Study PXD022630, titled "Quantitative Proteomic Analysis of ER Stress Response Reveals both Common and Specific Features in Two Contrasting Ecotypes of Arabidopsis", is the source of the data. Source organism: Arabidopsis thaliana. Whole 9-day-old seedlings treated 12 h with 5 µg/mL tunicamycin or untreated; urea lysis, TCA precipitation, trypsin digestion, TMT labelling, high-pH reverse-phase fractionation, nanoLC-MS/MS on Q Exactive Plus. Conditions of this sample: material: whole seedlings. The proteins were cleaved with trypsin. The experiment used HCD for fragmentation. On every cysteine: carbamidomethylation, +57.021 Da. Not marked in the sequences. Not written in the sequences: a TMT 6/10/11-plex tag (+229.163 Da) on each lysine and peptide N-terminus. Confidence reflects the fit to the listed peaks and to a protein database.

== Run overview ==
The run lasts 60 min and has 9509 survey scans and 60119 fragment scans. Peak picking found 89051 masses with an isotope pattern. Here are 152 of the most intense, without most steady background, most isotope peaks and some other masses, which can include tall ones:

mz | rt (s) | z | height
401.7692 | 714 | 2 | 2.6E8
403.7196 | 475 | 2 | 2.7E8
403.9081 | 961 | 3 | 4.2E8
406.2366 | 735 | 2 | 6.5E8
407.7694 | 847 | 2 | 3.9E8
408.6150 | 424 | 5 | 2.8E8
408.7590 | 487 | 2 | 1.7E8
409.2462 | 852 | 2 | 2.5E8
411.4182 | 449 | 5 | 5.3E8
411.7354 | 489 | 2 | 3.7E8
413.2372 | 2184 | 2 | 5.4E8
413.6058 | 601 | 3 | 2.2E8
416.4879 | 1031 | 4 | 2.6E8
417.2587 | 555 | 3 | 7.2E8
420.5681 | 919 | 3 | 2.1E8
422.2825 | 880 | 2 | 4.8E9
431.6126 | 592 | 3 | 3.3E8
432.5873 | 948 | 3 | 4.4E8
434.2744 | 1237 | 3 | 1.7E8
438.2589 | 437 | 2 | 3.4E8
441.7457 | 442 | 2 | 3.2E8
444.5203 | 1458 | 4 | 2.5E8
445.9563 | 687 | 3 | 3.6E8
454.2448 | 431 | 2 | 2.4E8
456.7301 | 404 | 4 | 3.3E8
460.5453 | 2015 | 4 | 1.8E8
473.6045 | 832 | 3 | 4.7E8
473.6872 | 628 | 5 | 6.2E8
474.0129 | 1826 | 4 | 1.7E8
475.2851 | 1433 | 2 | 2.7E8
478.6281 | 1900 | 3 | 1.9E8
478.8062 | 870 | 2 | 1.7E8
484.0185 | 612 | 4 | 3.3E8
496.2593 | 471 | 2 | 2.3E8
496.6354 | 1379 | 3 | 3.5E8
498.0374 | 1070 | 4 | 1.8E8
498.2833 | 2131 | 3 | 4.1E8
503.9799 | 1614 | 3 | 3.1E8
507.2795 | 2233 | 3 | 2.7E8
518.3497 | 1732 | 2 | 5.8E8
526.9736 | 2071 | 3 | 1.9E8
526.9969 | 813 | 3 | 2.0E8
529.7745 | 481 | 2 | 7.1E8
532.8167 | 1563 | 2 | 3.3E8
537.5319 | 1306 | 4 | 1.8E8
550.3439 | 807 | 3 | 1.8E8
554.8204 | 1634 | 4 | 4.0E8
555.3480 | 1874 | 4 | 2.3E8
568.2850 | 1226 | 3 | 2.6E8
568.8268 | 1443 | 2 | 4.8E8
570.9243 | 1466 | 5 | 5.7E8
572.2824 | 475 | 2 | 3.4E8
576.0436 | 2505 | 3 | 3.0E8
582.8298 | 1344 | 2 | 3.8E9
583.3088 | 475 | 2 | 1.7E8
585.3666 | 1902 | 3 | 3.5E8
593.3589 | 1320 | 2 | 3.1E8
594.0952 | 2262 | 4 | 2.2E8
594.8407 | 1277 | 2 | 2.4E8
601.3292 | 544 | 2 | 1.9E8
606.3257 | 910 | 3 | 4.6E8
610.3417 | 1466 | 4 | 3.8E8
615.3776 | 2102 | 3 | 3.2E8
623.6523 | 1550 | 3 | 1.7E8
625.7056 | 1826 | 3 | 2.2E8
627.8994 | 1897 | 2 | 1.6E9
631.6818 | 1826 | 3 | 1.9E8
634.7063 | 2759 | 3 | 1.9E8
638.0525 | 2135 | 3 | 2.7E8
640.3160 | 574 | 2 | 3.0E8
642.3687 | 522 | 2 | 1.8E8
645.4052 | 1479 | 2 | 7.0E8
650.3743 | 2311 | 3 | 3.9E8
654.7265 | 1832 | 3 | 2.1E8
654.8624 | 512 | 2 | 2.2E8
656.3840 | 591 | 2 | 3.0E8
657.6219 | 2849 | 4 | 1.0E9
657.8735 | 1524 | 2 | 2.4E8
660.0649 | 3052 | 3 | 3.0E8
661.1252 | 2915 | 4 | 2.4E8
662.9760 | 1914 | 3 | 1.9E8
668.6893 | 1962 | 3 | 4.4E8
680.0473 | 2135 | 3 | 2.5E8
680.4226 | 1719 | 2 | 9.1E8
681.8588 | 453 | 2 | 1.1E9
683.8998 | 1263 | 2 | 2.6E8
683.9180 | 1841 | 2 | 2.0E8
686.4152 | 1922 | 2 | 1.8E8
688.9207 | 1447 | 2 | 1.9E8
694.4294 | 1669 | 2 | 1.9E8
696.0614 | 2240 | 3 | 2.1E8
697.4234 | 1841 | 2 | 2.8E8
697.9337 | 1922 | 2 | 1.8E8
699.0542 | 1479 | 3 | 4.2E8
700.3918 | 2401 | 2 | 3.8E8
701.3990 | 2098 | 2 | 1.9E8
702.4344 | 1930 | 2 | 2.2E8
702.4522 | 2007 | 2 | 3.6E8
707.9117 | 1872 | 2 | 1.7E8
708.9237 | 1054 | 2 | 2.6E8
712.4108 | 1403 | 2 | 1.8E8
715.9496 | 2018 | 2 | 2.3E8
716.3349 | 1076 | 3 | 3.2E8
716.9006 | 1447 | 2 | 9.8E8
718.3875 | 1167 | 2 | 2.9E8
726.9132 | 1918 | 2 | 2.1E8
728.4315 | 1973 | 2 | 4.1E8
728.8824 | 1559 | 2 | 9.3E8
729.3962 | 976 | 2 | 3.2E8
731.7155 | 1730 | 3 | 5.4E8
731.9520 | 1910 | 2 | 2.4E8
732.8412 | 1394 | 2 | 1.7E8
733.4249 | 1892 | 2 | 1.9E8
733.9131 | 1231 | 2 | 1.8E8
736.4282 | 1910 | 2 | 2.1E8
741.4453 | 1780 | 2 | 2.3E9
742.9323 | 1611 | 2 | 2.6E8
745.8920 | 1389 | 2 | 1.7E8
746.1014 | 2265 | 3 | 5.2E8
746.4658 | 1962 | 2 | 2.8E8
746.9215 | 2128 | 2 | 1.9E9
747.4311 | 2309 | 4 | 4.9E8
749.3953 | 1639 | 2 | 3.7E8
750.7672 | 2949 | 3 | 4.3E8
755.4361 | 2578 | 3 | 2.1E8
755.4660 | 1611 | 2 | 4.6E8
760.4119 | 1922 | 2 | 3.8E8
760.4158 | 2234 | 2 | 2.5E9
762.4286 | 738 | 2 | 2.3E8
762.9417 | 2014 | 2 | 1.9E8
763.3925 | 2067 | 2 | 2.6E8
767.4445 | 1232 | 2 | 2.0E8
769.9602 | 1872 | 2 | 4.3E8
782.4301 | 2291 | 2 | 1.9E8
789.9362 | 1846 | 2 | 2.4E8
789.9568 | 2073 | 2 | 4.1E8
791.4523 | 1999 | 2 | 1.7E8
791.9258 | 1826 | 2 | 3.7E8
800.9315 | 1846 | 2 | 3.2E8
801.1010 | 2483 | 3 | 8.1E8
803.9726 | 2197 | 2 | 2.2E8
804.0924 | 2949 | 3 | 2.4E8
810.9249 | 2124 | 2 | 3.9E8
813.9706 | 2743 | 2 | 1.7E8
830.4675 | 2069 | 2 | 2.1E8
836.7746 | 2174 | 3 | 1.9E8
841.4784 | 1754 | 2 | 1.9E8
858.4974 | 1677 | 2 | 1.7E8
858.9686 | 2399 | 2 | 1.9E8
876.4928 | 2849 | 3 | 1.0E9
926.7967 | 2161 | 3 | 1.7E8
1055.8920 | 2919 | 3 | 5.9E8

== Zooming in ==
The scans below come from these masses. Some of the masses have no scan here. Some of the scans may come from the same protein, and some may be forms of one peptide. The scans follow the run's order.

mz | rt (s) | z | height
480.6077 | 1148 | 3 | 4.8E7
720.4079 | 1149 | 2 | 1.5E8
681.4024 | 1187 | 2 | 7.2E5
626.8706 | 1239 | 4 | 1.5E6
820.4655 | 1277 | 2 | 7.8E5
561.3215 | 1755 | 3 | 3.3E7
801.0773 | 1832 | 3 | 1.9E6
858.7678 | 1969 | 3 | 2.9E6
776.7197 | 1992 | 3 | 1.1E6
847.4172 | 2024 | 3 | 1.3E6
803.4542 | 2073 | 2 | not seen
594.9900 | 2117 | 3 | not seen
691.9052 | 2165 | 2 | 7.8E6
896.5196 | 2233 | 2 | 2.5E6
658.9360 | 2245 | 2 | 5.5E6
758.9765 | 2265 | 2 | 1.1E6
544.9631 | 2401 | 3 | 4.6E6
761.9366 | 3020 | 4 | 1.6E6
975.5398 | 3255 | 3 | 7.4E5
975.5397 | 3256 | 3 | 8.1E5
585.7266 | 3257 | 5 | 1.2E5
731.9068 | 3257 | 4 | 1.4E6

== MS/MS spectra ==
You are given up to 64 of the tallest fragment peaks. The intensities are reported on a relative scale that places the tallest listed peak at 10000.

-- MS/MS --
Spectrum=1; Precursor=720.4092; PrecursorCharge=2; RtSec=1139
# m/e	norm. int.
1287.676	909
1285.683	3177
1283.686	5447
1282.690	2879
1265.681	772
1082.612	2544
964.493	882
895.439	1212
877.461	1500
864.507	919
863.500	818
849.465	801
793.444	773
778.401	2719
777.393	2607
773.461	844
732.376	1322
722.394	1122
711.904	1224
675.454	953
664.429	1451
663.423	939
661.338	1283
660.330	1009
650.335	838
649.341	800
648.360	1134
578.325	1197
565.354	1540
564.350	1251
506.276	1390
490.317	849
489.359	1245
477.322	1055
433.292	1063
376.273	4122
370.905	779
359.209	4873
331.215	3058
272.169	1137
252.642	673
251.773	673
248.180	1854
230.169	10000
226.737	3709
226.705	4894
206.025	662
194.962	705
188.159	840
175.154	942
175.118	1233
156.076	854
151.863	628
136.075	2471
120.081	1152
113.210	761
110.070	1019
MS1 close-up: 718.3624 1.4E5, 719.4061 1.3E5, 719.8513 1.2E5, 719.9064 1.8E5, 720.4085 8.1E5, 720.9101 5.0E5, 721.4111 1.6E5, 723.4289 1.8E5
Annotation:
* 376.27 = y(1) +K
* 477.32 = y(2) +T
* 564.35 = y(3) +S
* 663.42 = y(4) +V
* 863.50 = y(6) +AE
* 359.21 = b(1) +E
* 506.28 = b(2) +F
* 648.36 = b(4) +AA
* 777.39 = b(5) +E
* 331.22 = a(1)
* 711.90 = p-NH3++
* 120.08 = immonium F
* 230.17 = cleaved tag
Candidates:
1. EFAAEVSTK, probability 0.99

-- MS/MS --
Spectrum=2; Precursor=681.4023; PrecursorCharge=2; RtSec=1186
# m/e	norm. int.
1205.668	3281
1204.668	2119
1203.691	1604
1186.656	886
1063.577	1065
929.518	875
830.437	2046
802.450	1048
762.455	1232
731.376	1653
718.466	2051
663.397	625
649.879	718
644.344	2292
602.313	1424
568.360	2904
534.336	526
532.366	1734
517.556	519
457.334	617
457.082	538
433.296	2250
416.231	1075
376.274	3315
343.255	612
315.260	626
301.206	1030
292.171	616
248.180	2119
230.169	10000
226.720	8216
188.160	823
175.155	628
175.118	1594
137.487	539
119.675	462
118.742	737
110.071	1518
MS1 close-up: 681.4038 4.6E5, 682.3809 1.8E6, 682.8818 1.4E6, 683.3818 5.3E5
Annotation:
* 376.27 = y(1) +K
* 433.30 = y(2) +G
* 532.37 = y(3) +V
* 718.47 = y(5) +SV
* 416.23 = b(2) +GE
* 644.34 = b(4) +ID
* 731.38 = b(5) +S
* 830.44 = b(6) +V
* 929.52 = b(7) +V
* 802.45 = a(6)
* 230.17 = cleaved tag
Candidates:
1. GEIDSVVGK, probability 0.95

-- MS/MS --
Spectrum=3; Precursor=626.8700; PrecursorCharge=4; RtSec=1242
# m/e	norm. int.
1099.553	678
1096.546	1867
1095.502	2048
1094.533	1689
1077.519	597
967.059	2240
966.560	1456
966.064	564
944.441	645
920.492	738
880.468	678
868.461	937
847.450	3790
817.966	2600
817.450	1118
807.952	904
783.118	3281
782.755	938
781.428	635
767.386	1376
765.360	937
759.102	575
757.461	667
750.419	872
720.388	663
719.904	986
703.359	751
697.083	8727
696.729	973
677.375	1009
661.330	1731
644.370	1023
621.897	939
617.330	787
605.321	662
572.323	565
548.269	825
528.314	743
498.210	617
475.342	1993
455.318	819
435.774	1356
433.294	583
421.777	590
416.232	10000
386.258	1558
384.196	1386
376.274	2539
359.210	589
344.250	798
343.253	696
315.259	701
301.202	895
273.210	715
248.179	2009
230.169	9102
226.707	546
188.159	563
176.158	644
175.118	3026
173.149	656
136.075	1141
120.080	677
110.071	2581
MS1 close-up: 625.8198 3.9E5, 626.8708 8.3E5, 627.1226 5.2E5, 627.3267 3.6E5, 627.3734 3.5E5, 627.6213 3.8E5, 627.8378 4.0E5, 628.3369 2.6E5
Annotation:
* 376.27 = y(1) +K
* 475.34 = y(2) +V
* 847.45 = y(5) +PCD
* 719.90 = y(8)++ +SFK
* 817.97 = y(10)++ +PV
* 697.08 = y(12)+++ +PK
* 301.20 = b(1) +A
* 416.23 = b(2) +D
* 435.77 = b(4)++ +PK
* 677.38 = b(12)+++
* 273.21 = a(1)
* 120.08 = immonium F
* 230.17 = cleaved tag
Candidates:
1. ADPKPVSFKPCDVK, probability 0.99

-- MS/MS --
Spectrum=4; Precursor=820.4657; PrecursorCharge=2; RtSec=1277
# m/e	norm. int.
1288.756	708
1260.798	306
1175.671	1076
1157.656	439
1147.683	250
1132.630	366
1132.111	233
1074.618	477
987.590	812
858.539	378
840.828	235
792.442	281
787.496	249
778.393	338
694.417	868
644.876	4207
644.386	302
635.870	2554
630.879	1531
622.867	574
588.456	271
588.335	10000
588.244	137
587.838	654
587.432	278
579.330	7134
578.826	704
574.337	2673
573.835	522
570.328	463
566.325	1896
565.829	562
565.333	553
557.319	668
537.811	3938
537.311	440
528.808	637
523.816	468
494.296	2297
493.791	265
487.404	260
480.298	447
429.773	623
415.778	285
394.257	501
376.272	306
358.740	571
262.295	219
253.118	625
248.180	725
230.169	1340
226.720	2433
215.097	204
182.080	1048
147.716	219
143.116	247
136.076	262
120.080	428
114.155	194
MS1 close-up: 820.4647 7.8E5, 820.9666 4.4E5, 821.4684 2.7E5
Annotation:
* 182.08 = y(1) +Y
* 253.12 = y(2) +A
* 566.33 = y(5) +TLV
* 587.43 = b(1) +K
* 787.50 = b(3) +EA
* 858.54 = b(4) +A
* 987.59 = b(5) +E
* 494.30 = b(5)++
* 1074.62 = b(6) +S
* 537.81 = b(6)++
* 1175.67 = b(7) +T
* 588.34 = b(7)++
* 1288.76 = b(8) +L
* 644.88 = b(8)++
* 694.42 = b(9)++ +V
* 528.81 = b(6)-H2O++
* 1157.66 = b(7)-H2O
* 579.33 = b(7)-H2O++
* 635.87 = b(8)-H2O++
* 1147.68 = a(7)
* 136.08 = immonium Y
* 230.17 = cleaved tag
Candidates:
1. KEAAESTLVAY, probability 0.99

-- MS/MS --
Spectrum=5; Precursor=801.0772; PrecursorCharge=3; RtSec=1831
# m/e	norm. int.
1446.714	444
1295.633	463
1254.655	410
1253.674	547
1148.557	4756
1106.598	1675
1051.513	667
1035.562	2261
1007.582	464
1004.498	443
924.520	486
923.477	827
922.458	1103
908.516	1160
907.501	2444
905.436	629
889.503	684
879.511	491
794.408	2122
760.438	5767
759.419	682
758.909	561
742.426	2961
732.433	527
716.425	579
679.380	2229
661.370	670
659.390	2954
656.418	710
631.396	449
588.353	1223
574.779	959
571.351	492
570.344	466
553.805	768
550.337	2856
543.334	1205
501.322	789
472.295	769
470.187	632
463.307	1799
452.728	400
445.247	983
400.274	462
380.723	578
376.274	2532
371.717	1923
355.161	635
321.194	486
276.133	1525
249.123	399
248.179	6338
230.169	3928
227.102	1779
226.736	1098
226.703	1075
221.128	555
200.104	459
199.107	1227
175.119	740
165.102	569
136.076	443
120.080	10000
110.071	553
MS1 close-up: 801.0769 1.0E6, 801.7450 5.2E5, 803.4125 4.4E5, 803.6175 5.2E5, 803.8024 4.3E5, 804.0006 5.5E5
Annotation:
* 376.27 = y(1) +K
* 463.31 = y(2) +S
* 550.34 = y(3) +S
* 679.38 = y(4) +E
* 794.41 = y(5) +D
* 922.46 = y(6) +Q
* 1051.51 = y(7) +E
* 1148.56 = y(8) +P
* 574.78 = y(8)++
* 1295.63 = y(9) +F
* 400.27 = b(2) +GL
* 501.32 = b(3) +T
* 588.35 = b(4) +S
* 659.39 = b(5) +A
* 760.44 = b(6) +T
* 907.50 = b(7) +F
* 1035.56 = b(8) +Q
* 1106.60 = b(9) +A
* 1253.67 = b(10) +F
* 661.37 = y(4)-H2O
* 905.44 = y(6)-NH3
* 452.73 = y(6)-H2O++
* 570.34 = b(4)-H2O
* 742.43 = b(6)-H2O
* 631.40 = a(5)
* 732.43 = a(6)
* 879.51 = a(7)
* 199.11 = internal PE-CO
* 200.10 = internal QA
* 221.13 = internal TF-CO
* 227.10 = internal PE
* 249.12 = internal TF
* 276.13 = internal FQ
* 355.16 = internal PEQ
* 470.19 = internal PEQD
* 120.08 = immonium F
* 230.17 = cleaved tag
* 908.52 = b(7) iso1
* 923.48 = y(6) iso1
Candidates:
1. GLTSATFQAFPEQDESSK, probability 0.99

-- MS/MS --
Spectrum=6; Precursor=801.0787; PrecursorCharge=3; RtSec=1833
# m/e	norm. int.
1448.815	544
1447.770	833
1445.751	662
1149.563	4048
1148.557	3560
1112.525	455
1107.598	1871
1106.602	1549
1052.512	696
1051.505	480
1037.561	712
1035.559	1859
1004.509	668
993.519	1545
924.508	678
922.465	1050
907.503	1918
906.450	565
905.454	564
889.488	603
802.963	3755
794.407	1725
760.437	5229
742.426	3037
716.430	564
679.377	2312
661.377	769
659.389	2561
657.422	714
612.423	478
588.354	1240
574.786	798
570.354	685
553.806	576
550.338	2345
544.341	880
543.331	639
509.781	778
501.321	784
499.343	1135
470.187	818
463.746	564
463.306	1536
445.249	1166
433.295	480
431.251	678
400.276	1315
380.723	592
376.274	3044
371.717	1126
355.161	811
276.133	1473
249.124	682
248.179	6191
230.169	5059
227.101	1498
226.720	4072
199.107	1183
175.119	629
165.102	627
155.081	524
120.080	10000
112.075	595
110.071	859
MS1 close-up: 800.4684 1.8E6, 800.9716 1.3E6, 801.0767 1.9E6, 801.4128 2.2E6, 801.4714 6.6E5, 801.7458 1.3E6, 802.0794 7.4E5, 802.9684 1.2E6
The same precursor as scan 5 and at about the same time. The peaks in common include that scan's y(2), y(3), y(4), y(5), y(6), y(7), y(8) and y(8)++.
Annotation:
* 376.27 = y(1) +K
* 463.31 = y(2) +S
* 550.34 = y(3) +S
* 679.38 = y(4) +E
* 794.41 = y(5) +D
* 922.47 = y(6) +Q
* 1051.51 = y(7) +E
* 1148.56 = y(8) +P
* 574.79 = y(8)++
* 400.28 = b(2) +GL
* 501.32 = b(3) +T
* 588.35 = b(4) +S
* 659.39 = b(5) +A
* 760.44 = b(6) +T
* 907.50 = b(7) +F
* 1035.56 = b(8) +Q
* 1106.60 = b(9) +A
* 661.38 = y(4)-H2O
* 742.43 = b(6)-H2O
* 889.49 = b(7)-H2O
* 199.11 = internal PE-CO
* 227.10 = internal PE
* 249.12 = internal TF
* 276.13 = internal FQ
* 355.16 = internal PEQ
* 470.19 = internal PEQD
* 120.08 = immonium F
* 230.17 = cleaved tag
* 1107.60 = b(9) iso1
* 1149.56 = y(8) iso1
Candidates:
1. GLTSATFQAFPEQDESSK, probability 0.99

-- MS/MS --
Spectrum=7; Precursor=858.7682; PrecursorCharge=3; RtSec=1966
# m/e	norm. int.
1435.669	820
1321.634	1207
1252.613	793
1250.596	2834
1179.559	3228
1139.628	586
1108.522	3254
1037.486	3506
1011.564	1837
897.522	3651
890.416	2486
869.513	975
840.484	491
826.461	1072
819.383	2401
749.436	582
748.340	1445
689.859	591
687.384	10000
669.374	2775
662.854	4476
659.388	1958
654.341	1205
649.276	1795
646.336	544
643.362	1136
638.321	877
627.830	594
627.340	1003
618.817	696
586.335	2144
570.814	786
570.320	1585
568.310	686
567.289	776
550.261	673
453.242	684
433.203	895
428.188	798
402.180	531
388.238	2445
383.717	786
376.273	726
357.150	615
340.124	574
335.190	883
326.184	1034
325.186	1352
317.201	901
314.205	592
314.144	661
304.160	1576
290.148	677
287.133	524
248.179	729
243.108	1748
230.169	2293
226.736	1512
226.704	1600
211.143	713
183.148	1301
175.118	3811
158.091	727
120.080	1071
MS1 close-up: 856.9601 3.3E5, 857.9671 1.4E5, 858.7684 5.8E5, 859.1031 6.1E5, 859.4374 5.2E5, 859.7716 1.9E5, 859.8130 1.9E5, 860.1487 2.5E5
Annotation:
* 175.12 = y(1) +R
* 304.16 = y(2) +E
* 433.20 = y(3) +E
* 649.28 = y(5) +SE
* 748.34 = y(6) +V
* 819.38 = y(7) +A
* 890.42 = y(8) +A
* 1037.49 = y(9) +F
* 1108.52 = y(10) +A
* 1179.56 = y(11) +A
* 1250.60 = y(12) +A
* 1321.63 = y(13) +A
* 1435.67 = y(14) +N
* 317.20 = b(1) +S
* 388.24 = b(2) +A
* 586.34 = b(4) +PT
* 687.38 = b(5) +T
* 897.52 = b(7) +PI
* 1011.56 = b(8) +N
* 1139.63 = b(9) +Q
* 158.09 = y(1)-NH3
* 287.13 = y(2)-NH3
* 669.37 = b(5)-H2O
* 659.39 = a(5)
* 183.15 = internal PI-CO
* 211.14 = internal PI
* 243.11 = internal NQ
* 290.15 = internal AAF
* 314.14 = internal QNA
* 325.19 = internal PIN
* 357.15 = internal NQN
* 428.19 = internal NQNA
* 453.24 = internal PINQ
* 567.29 = internal PINQN
* 638.32 = internal PINQNA
* 120.08 = immonium F
* 230.17 = cleaved tag
Candidates:
1. SAPTTPINQNAAAAFAAVSEEER, probability 0.99

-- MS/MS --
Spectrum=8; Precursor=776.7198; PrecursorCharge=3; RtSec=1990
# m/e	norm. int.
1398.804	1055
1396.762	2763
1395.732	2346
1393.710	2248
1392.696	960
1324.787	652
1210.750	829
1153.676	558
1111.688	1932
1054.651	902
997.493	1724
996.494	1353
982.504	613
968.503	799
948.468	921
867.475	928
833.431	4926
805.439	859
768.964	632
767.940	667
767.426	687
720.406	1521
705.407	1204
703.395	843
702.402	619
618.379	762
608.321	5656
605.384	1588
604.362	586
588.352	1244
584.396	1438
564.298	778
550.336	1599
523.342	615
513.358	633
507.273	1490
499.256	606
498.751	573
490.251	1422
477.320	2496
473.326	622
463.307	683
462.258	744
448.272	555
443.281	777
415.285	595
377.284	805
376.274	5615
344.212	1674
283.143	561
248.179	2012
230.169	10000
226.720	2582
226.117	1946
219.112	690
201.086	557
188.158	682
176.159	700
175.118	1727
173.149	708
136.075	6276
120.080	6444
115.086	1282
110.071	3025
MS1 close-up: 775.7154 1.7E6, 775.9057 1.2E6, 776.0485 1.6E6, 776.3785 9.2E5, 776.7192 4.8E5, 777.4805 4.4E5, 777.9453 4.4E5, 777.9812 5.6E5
Annotation:
* 376.27 = y(1) +K
* 477.32 = y(2) +T
* 605.38 = y(3) +Q
* 720.41 = y(4) +D
* 867.48 = y(5) +F
* 982.50 = y(6) +D
* 344.21 = b(1) +N
* 507.27 = b(2) +Y
* 608.32 = b(3) +T
* 833.43 = b(5) +PQ
* 996.49 = b(6) +Y
* 588.35 = y(3)-NH3
* 702.40 = y(4)-H2O
* 490.25 = b(2)-NH3
* 805.44 = a(5)
* 968.50 = a(6)
* 201.09 = internal AE
* 219.11 = internal FA
* 226.12 = internal PQ
* 120.08 = immonium F
* 136.08 = immonium Y
* 230.17 = cleaved tag
* 703.40 = y(4)-H2O iso1
* 997.49 = b(6) iso1
Candidates:
1. NYTPQYFAEDFDQTK via the M+3 peak, probability 0.99

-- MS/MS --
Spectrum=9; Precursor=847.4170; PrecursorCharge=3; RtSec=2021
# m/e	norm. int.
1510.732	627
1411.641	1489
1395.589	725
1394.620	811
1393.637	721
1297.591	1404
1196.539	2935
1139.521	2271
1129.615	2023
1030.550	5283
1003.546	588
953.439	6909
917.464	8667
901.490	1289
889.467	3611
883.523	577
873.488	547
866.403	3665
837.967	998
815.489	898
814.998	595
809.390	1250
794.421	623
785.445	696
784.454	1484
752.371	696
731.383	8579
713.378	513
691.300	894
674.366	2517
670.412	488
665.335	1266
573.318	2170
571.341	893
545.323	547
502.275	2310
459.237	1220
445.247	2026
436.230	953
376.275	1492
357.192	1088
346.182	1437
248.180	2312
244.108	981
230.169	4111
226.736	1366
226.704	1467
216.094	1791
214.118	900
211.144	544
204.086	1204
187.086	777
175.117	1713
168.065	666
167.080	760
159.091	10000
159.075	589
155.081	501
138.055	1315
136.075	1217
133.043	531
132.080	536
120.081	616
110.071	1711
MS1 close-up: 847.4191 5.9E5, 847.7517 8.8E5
Annotation:
* 175.12 = y(1) +R
* 346.18 = y(3) +GN
* 665.34 = y(6) +YGV
* 752.37 = y(7) +S
* 809.39 = y(8) +G
* 866.40 = y(9) +G
* 953.44 = y(10) +S
* 1139.52 = y(11) +W
* 1196.54 = y(12) +G
* 1297.59 = y(13) +T
* 1411.64 = y(14) +N
* 502.28 = b(3) +SQG
* 573.32 = b(4) +A
* 674.37 = b(5) +T
* 731.38 = b(6) +G
* 917.46 = b(7) +W
* 1030.55 = b(8) +L
* 1129.62 = b(9) +V
* 1393.64 = y(14)-H2O
* 1394.62 = y(14)-NH3
* 713.38 = b(6)-H2O
* 545.32 = a(4)
* 889.47 = a(7)
* 159.08 = internal TG
* 214.12 = internal VN
* 216.09 = internal NT
* 244.11 = internal GW
* 357.19 = internal GWL
* 136.08 = immonium Y
* 159.09 = immonium W
* 230.17 = cleaved tag
Candidates:
1. SQGATGWLVNTGWSGGSYGVGNR, probability 0.99

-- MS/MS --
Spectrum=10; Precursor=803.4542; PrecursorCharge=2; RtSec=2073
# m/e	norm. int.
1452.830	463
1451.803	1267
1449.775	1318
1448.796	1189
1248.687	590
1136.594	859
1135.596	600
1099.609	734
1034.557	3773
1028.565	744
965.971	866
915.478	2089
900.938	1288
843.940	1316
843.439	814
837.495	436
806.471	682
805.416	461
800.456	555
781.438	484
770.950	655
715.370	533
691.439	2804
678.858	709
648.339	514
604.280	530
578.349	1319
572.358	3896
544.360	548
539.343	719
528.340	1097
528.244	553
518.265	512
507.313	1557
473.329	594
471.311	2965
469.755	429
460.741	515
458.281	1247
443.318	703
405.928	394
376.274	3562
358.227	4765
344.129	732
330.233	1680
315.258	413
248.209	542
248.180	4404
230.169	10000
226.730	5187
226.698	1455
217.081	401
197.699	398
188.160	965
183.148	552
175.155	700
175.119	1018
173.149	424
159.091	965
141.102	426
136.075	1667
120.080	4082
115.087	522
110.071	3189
Annotation:
* 376.27 = y(1) +K
* 507.31 = y(2) +M
* 578.35 = y(3) +A
* 691.44 = y(4) +L
* 806.47 = y(5) +D
* 1034.56 = y(7) +PM
* 1135.60 = y(8) +T
* 1248.69 = y(9) +L
* 358.23 = b(1) +Q
* 471.31 = b(2) +L
* 572.36 = b(3) +T
* 800.46 = b(5) +PM
* 915.48 = b(6) +D
* 1028.57 = b(7) +L
* 1099.61 = b(8) +A
* 460.74 = y(6)-NH3++
* 330.23 = a(1)
* 443.32 = a(2)
* 544.36 = a(3)
* 344.13 = internal PMD
* 528.24 = internal PMDLA
* 230.17 = cleaved tag
Candidates:
1. QLTPMDLAMK, probability 0.99

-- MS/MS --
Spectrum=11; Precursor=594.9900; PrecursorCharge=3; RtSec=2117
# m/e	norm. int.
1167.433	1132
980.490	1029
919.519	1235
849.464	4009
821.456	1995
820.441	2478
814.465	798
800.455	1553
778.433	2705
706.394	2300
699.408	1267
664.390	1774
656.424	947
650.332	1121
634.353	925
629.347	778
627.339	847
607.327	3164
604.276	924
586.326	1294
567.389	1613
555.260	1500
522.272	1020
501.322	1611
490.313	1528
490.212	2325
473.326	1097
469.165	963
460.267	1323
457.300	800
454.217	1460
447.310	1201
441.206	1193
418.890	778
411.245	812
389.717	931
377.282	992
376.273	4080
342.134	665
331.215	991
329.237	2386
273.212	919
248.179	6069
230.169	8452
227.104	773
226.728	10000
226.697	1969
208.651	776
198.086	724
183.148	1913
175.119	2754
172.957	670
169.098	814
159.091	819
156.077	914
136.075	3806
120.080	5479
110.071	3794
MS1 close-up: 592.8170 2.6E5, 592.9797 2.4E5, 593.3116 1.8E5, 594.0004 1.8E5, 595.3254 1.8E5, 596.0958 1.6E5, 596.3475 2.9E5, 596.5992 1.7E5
Annotation:
* 175.12 = y(1) +R
* 522.27 = y(4) +SLM[Oxidation]
* 650.33 = y(5) +Q
* 331.22 = b(1) +T
* 460.27 = b(2) +E
* 607.33 = b(3) +F
* 706.39 = b(4) +V
* 820.44 = b(5) +N
* 919.52 = b(6) +V
* 586.33 = y(5)-CH4SO
* 699.41 = y(6)-CH4SO
* 800.46 = y(7)-CH4SO
* 120.08 = immonium F
* 230.17 = cleaved tag
* 821.46 = b(5) iso1
Candidates:
1. TEFVNVTIQSLM[Oxidation]R, probability 0.99

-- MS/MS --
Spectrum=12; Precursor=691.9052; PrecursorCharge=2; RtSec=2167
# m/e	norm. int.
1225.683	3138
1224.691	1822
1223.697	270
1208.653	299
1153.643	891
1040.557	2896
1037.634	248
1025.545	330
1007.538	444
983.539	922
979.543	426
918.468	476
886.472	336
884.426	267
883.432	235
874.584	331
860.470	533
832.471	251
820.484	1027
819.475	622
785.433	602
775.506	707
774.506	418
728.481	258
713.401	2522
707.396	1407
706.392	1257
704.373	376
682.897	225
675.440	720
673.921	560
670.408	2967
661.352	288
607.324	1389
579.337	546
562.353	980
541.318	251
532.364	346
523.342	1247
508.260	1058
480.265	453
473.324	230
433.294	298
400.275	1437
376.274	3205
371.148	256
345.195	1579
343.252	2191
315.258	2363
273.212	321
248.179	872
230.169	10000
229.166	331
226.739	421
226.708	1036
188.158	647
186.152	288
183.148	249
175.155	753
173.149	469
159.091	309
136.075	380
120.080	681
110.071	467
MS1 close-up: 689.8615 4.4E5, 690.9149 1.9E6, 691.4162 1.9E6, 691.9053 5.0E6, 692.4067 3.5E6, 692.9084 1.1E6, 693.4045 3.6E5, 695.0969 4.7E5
Annotation:
* 376.27 = y(1) +K
* 523.34 = y(2) +F
* 670.41 = y(3) +F
* 785.43 = y(4) +D
* 886.47 = y(5) +T
* 983.54 = y(6) +P
* 1040.56 = y(7) +G
* 343.25 = b(1) +I
* 400.28 = b(2) +G
* 713.40 = b(5) +PTD
* 860.47 = b(6) +F
* 1007.54 = b(7) +F
* 315.26 = a(1)
* 832.47 = a(6)
* 979.54 = a(7)
* 682.90 = p-H2O++
* 371.15 = internal GPTD
* 120.08 = immonium F
* 230.17 = cleaved tag
Candidates:
1. IGPTDFFK, probability 0.99
Probably mixed in: DYVVLWK (2+), giving b(2) 508.26, y(2) 562.35, b(3) 607.32, y(3) 675.44, b(4) 706.39, y(4) 774.51, b(5) 819.48

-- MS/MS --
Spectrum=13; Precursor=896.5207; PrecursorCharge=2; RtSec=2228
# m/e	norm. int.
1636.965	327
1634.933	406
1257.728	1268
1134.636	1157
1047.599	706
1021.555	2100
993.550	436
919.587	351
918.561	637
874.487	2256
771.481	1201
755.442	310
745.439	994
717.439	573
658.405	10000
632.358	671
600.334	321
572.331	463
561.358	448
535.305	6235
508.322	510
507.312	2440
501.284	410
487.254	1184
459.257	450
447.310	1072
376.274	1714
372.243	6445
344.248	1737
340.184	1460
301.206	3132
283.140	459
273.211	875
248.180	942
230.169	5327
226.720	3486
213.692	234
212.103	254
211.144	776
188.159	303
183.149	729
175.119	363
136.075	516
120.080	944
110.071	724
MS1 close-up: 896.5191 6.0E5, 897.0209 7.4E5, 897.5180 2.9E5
Annotation:
* 376.27 = y(1) +K
* 447.31 = y(2) +A
* 561.36 = y(3) +N
* 658.41 = y(4) +P
* 771.48 = y(5) +I
* 918.56 = y(6) +F
* 1047.60 = y(7) +E
* 1257.73 = y(9) +PI
* 301.21 = b(1) +A
* 372.24 = b(2) +A
* 535.31 = b(3) +Y
* 632.36 = b(4) +P
* 745.44 = b(5) +I
* 874.49 = b(6) +E
* 1021.56 = b(7) +F
* 1134.64 = b(8) +I
* 572.33 = y(8)-NH3++
* 273.21 = a(1)
* 344.25 = a(2)
* 507.31 = a(3)
* 717.44 = a(5)
* 993.55 = a(7)
* 183.15 = internal PI-CO
* 211.14 = internal PI
* 212.10 = internal PN
* 283.14 = internal PNA
* 340.18 = internal PIE
* 487.25 = internal PIEF
* 600.33 = internal PIEFI
* 120.08 = immonium F
* 136.08 = immonium Y
* 230.17 = cleaved tag
* 508.32 = a(3) iso1
Candidates:
1. AAYPIEFIPNAK, probability 0.99

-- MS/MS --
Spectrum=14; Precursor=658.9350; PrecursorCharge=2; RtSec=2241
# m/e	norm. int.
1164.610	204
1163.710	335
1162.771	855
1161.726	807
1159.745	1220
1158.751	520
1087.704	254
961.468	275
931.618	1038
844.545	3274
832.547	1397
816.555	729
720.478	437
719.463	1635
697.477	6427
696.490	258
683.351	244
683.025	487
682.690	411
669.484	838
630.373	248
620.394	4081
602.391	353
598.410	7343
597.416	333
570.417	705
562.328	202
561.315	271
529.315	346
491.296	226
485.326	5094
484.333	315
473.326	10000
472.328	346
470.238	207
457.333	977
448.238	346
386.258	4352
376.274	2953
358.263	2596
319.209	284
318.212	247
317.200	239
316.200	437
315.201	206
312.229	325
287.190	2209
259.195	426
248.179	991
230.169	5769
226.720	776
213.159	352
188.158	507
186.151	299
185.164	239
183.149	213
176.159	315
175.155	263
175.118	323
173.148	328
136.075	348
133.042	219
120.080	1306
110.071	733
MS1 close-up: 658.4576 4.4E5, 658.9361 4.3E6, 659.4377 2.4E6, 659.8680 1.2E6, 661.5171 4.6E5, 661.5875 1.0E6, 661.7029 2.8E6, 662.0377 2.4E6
Annotation:
* 376.27 = y(1) +K
* 473.33 = y(2) +P
* 620.39 = y(3) +F
* 719.46 = y(4) +V
* 832.55 = y(5) +L
* 931.62 = y(6) +V
* 287.19 = b(1) +G
* 386.26 = b(2) +V
* 485.33 = b(3) +V
* 598.41 = b(4) +L
* 697.48 = b(5) +V
* 844.55 = b(6) +F
* 602.39 = y(3)-H2O
* 259.20 = a(1)
* 358.26 = a(2)
* 457.33 = a(3)
* 570.42 = a(4)
* 669.48 = a(5)
* 816.56 = a(6)
* 185.16 = internal VL-CO
* 213.16 = internal VL
* 312.23 = internal VVL
* 120.08 = immonium F
* 230.17 = cleaved tag
* 720.48 = y(4) iso1
Candidates:
1. GVVLVFPK, probability 0.99

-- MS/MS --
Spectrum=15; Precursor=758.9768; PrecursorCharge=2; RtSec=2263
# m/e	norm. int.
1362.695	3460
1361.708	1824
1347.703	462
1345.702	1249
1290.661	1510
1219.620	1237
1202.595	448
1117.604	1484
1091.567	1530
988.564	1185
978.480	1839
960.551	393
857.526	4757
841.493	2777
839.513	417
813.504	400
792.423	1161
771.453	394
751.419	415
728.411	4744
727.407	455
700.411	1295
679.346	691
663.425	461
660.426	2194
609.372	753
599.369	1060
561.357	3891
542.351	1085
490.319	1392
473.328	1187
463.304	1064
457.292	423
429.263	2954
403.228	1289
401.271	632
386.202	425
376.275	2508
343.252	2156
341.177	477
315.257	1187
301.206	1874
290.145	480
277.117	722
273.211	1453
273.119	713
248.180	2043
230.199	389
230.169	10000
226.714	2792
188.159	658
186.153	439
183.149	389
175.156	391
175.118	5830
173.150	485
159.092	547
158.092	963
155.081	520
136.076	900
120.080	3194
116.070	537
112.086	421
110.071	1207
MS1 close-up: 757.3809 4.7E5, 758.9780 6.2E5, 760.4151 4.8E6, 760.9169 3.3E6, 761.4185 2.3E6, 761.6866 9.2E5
Annotation:
* 376.28 = y(1) +K
* 463.30 = y(2) +S
* 663.43 = y(4) +SI
* 857.53 = y(6) +PP
* 429.26 = y(6)++
* 343.25 = b(1) +L
* 490.32 = b(2) +F
* 561.36 = b(3) +A
* 660.43 = b(4) +V
* 839.51 = y(6)-H2O
* 315.26 = a(1)
* 120.08 = immonium F
* 230.17 = cleaved tag
Candidates:
1. LFAVPPSISK, probability 0.95

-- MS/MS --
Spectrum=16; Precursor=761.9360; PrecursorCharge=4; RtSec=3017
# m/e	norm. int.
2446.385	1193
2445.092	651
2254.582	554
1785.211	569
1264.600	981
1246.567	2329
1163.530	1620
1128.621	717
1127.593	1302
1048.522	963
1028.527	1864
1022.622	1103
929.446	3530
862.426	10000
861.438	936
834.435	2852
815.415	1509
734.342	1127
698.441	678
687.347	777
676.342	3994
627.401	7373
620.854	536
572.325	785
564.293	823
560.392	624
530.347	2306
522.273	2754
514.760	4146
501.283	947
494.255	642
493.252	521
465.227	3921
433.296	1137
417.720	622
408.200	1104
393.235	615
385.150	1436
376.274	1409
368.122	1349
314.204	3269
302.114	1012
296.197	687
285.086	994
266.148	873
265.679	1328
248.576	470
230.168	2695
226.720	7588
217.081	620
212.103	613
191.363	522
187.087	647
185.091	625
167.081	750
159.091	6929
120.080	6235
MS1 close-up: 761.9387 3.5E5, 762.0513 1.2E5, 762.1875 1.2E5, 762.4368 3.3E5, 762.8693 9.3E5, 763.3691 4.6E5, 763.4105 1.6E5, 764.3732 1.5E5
Annotation:
* 376.27 = y(1) +K
* 433.30 = y(2) +G
* 530.35 = y(3) +P
* 265.68 = y(3)++
* 627.40 = y(4) +P
* 314.20 = y(4)++
* 698.44 = y(5) +A
* 1022.62 = y(8) +PNL
* 501.28 = b(3) +GVD
* 572.33 = b(4) +A
* 687.35 = b(5) +D
* 815.42 = b(6) +Q
* 929.45 = b(7) +N
* 1028.53 = b(8) +V
* 1127.59 = b(9) +V
* 266.15 = internal APP
* 230.17 = cleaved tag
Candidates:
1. GVDADQNVVLISVPSVLSPNLAPPGK, probability 0.99

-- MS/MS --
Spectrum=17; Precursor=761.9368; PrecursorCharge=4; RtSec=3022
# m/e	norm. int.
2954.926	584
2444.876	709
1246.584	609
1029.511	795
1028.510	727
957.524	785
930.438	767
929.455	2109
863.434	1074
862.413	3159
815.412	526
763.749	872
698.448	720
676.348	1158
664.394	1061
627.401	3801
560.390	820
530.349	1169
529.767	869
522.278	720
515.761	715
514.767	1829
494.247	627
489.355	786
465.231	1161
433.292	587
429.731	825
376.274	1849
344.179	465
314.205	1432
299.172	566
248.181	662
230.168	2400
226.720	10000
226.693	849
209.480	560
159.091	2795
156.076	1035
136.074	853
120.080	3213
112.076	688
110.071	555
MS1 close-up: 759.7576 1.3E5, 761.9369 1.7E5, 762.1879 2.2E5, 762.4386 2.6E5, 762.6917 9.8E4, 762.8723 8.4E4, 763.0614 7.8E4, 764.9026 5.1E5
The same precursor as scan 16 and at about the same time. Shared peaks include that scan's b(7), b(8), y(1), y(2), y(3), y(4), y(4)++ and y(5).
Annotation:
* 376.27 = y(1) +K
* 433.29 = y(2) +G
* 530.35 = y(3) +P
* 627.40 = y(4) +P
* 314.21 = y(4)++
* 698.45 = y(5) +A
* 815.41 = b(6)
* 929.46 = b(7) +N
* 1028.51 = b(8) +V
* 299.17 = internal NLA
* 230.17 = cleaved tag
* 1029.51 = b(8) iso1
Candidates:
1. GVDADQNVVLISVPSVLSPNLAPPGK, probability 0.90

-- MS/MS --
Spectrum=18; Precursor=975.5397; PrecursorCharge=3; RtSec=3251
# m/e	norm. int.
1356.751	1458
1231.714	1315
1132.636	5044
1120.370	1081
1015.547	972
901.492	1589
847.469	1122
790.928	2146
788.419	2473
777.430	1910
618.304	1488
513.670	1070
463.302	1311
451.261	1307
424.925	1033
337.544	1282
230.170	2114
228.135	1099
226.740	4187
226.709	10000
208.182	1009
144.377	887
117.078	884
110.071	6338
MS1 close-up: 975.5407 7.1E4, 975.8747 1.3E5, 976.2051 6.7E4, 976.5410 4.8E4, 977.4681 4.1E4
Annotation:
* 463.30 = y(2) +SK
* 1132.64 = y(9)
* 1231.71 = y(10) +V
* 618.30 = b(3) +ICD
* 788.42 = b(5) +GI
* 901.49 = b(6) +L
* 1015.55 = b(7) +N
* 1356.75 = b(10) +LLD
* 790.93 = b(12)++ +SH
* 847.47 = b(13)++ +L
* 228.14 = internal LN
* 110.07 = immonium H
* 230.17 = cleaved tag
Candidates:
1. ICDGILNLLDSHLVPTASLAESK, probability 0.90

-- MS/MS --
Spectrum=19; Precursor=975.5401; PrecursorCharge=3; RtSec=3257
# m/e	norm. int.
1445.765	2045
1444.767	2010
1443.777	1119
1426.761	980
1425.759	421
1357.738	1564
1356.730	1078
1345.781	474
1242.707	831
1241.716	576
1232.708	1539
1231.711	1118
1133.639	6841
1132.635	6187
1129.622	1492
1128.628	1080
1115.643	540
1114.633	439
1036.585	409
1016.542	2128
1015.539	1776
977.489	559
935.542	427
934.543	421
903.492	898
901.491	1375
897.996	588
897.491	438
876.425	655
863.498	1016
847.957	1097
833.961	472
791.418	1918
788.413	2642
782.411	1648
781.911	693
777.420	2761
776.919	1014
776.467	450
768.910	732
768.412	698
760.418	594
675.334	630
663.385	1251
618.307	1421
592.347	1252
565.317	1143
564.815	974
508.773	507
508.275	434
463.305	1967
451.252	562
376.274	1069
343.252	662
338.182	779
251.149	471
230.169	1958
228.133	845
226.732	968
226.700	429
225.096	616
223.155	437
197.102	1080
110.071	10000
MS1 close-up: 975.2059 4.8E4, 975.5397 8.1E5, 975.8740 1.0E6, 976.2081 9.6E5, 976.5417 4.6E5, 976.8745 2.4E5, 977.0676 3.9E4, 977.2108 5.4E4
Same precursor as scan 18 and at about the same time. Recurring here: scan 18's b(3), b(5), b(6), b(7), b(10), y(2), y(9) and y(10).
Annotation:
* 376.27 = y(1) +K
* 463.31 = y(2) +S
* 592.35 = y(3) +E
* 663.39 = y(4) +A
* 776.47 = y(5) +L
* 863.50 = y(6) +S
* 934.54 = y(7) +A
* 1132.64 = y(9) +PT
* 1231.71 = y(10) +V
* 343.25 = b(1) +I
* 618.31 = b(3) +CD
* 675.33 = b(4) +G
* 788.41 = b(5) +I
* 901.49 = b(6) +L
* 1015.54 = b(7) +N
* 1128.63 = b(8) +L
* 1241.72 = b(9) +L
* 1356.73 = b(10) +D
* 1443.78 = b(11) +S
* 223.16 = y(2)-H2O++
* 1114.63 = y(9)-H2O
* 1425.76 = b(11)-H2O
* 781.91 = b(12)-H2O++
* 782.41 = b(12)-NH3++
* 760.42 = a(5)
* 197.10 = internal SH-CO
* 225.10 = internal SH
* 228.13 = internal LN
* 251.15 = internal HL
* 338.18 = internal SHL
* 110.07 = immonium H
* 230.17 = cleaved tag
* 935.54 = y(7) iso1
* 1016.54 = b(7) iso1
* 1115.64 = y(9)-H2O iso1
* 1129.62 = b(8) iso1
* 1133.64 = y(9) iso1
* 1232.71 = y(10) iso1
* 1242.71 = b(9) iso1
* 1357.74 = b(10) iso1
Candidates:
1. ICDGILNLLDSHLVPTASLAESK, probability 0.99

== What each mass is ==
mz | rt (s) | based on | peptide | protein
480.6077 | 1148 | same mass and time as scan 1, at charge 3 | EFAAEVSTK | BSD domain-containing protein (A0A178WEV3)
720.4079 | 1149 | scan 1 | EFAAEVSTK | BSD domain-containing protein (A0A178WEV3)
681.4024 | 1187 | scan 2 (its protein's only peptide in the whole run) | GEIDSVVGK | hypothetical protein (A0A7G2EM03) (rests on one peptide)
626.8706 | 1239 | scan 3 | ADPKPVSFKPCDVK | At4g18030
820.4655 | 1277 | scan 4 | KEAAESTLVAY | GRF7 (or a close relative)
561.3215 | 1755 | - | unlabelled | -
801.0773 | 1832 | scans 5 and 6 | GLTSATFQAFPEQDESSK | BSD domain-containing protein (A0A178WEV3)
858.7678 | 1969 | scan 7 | SAPTTPINQNAAAAFAAVSEEER | PCK1
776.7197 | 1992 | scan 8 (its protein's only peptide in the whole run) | NYTPQYFAEDFDQTK via the M+3 peak | FLN1 (rests on one peptide)
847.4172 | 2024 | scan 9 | SQGATGWLVNTGWSGGSYGVGNR | PCK1
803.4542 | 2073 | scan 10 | QLTPMDLAMK | CER2
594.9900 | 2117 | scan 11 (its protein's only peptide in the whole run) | TEFVNVTIQSLM[Oxidation]R | Uncharacterized protein (A0A654FRW8) (rests on one peptide)
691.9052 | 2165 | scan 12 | IGPTDFFK | T8L23.23
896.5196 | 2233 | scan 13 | AAYPIEFIPNAK | PCK1
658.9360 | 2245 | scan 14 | GVVLVFPK | CER2
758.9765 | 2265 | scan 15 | LFAVPPSISK | At4g18030
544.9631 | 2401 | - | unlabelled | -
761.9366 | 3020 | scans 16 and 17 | GVDADQNVVLISVPSVLSPNLAPPGK | T8L23.23
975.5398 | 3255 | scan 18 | ICDGILNLLDSHLVPTASLAESK | GRF7
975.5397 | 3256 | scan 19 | ICDGILNLLDSHLVPTASLAESK | GRF7
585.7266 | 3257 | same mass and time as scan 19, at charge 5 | ICDGILNLLDSHLVPTASLAESK | GRF7
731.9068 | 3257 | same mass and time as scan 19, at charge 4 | ICDGILNLLDSHLVPTASLAESK | GRF7

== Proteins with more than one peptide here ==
- Scans 1, 5 and 6: 2 peptides of BSD domain-containing protein (AXX17_At1g63110, A0A178WEV3). These scans cover residues 71-79 and 140-157 of its 317 residues.
- Scans 3 and 15: 2 peptides of Probable methyltransferase PMT14 (At4g18030, Q94EJ6). These scans cover residues 78-91 and 414-423 of its 621 residues.
- Scans 4, 18 and 19: 2 peptides of 14-3-3-like protein GF14 nu (GRF7, Q96300). These scans cover residues 99-121 and 145-155 of its 265 residues. 1 of the peptides could also come from a close relative.
- Scans 7, 9 and 13: 3 peptides of Phosphoenolpyruvate carboxykinase (ATP) 1 (PCK1, Q9T074). These scans cover residues 62-84, 456-467 and 552-574 of its 671 residues.
- Scans 10 and 14: 2 peptides of Protein ECERIFERUM 2 (CER2, Q39048). These scans cover residues 27-36 and 386-393 of its 421 residues.
- Scans 12, 16 and 17: 2 peptides of Uncharacterized protein T8L23.23 (T8L23.23, Q9FVS7). These scans cover residues 153-160 and 414-439 of its 578 residues.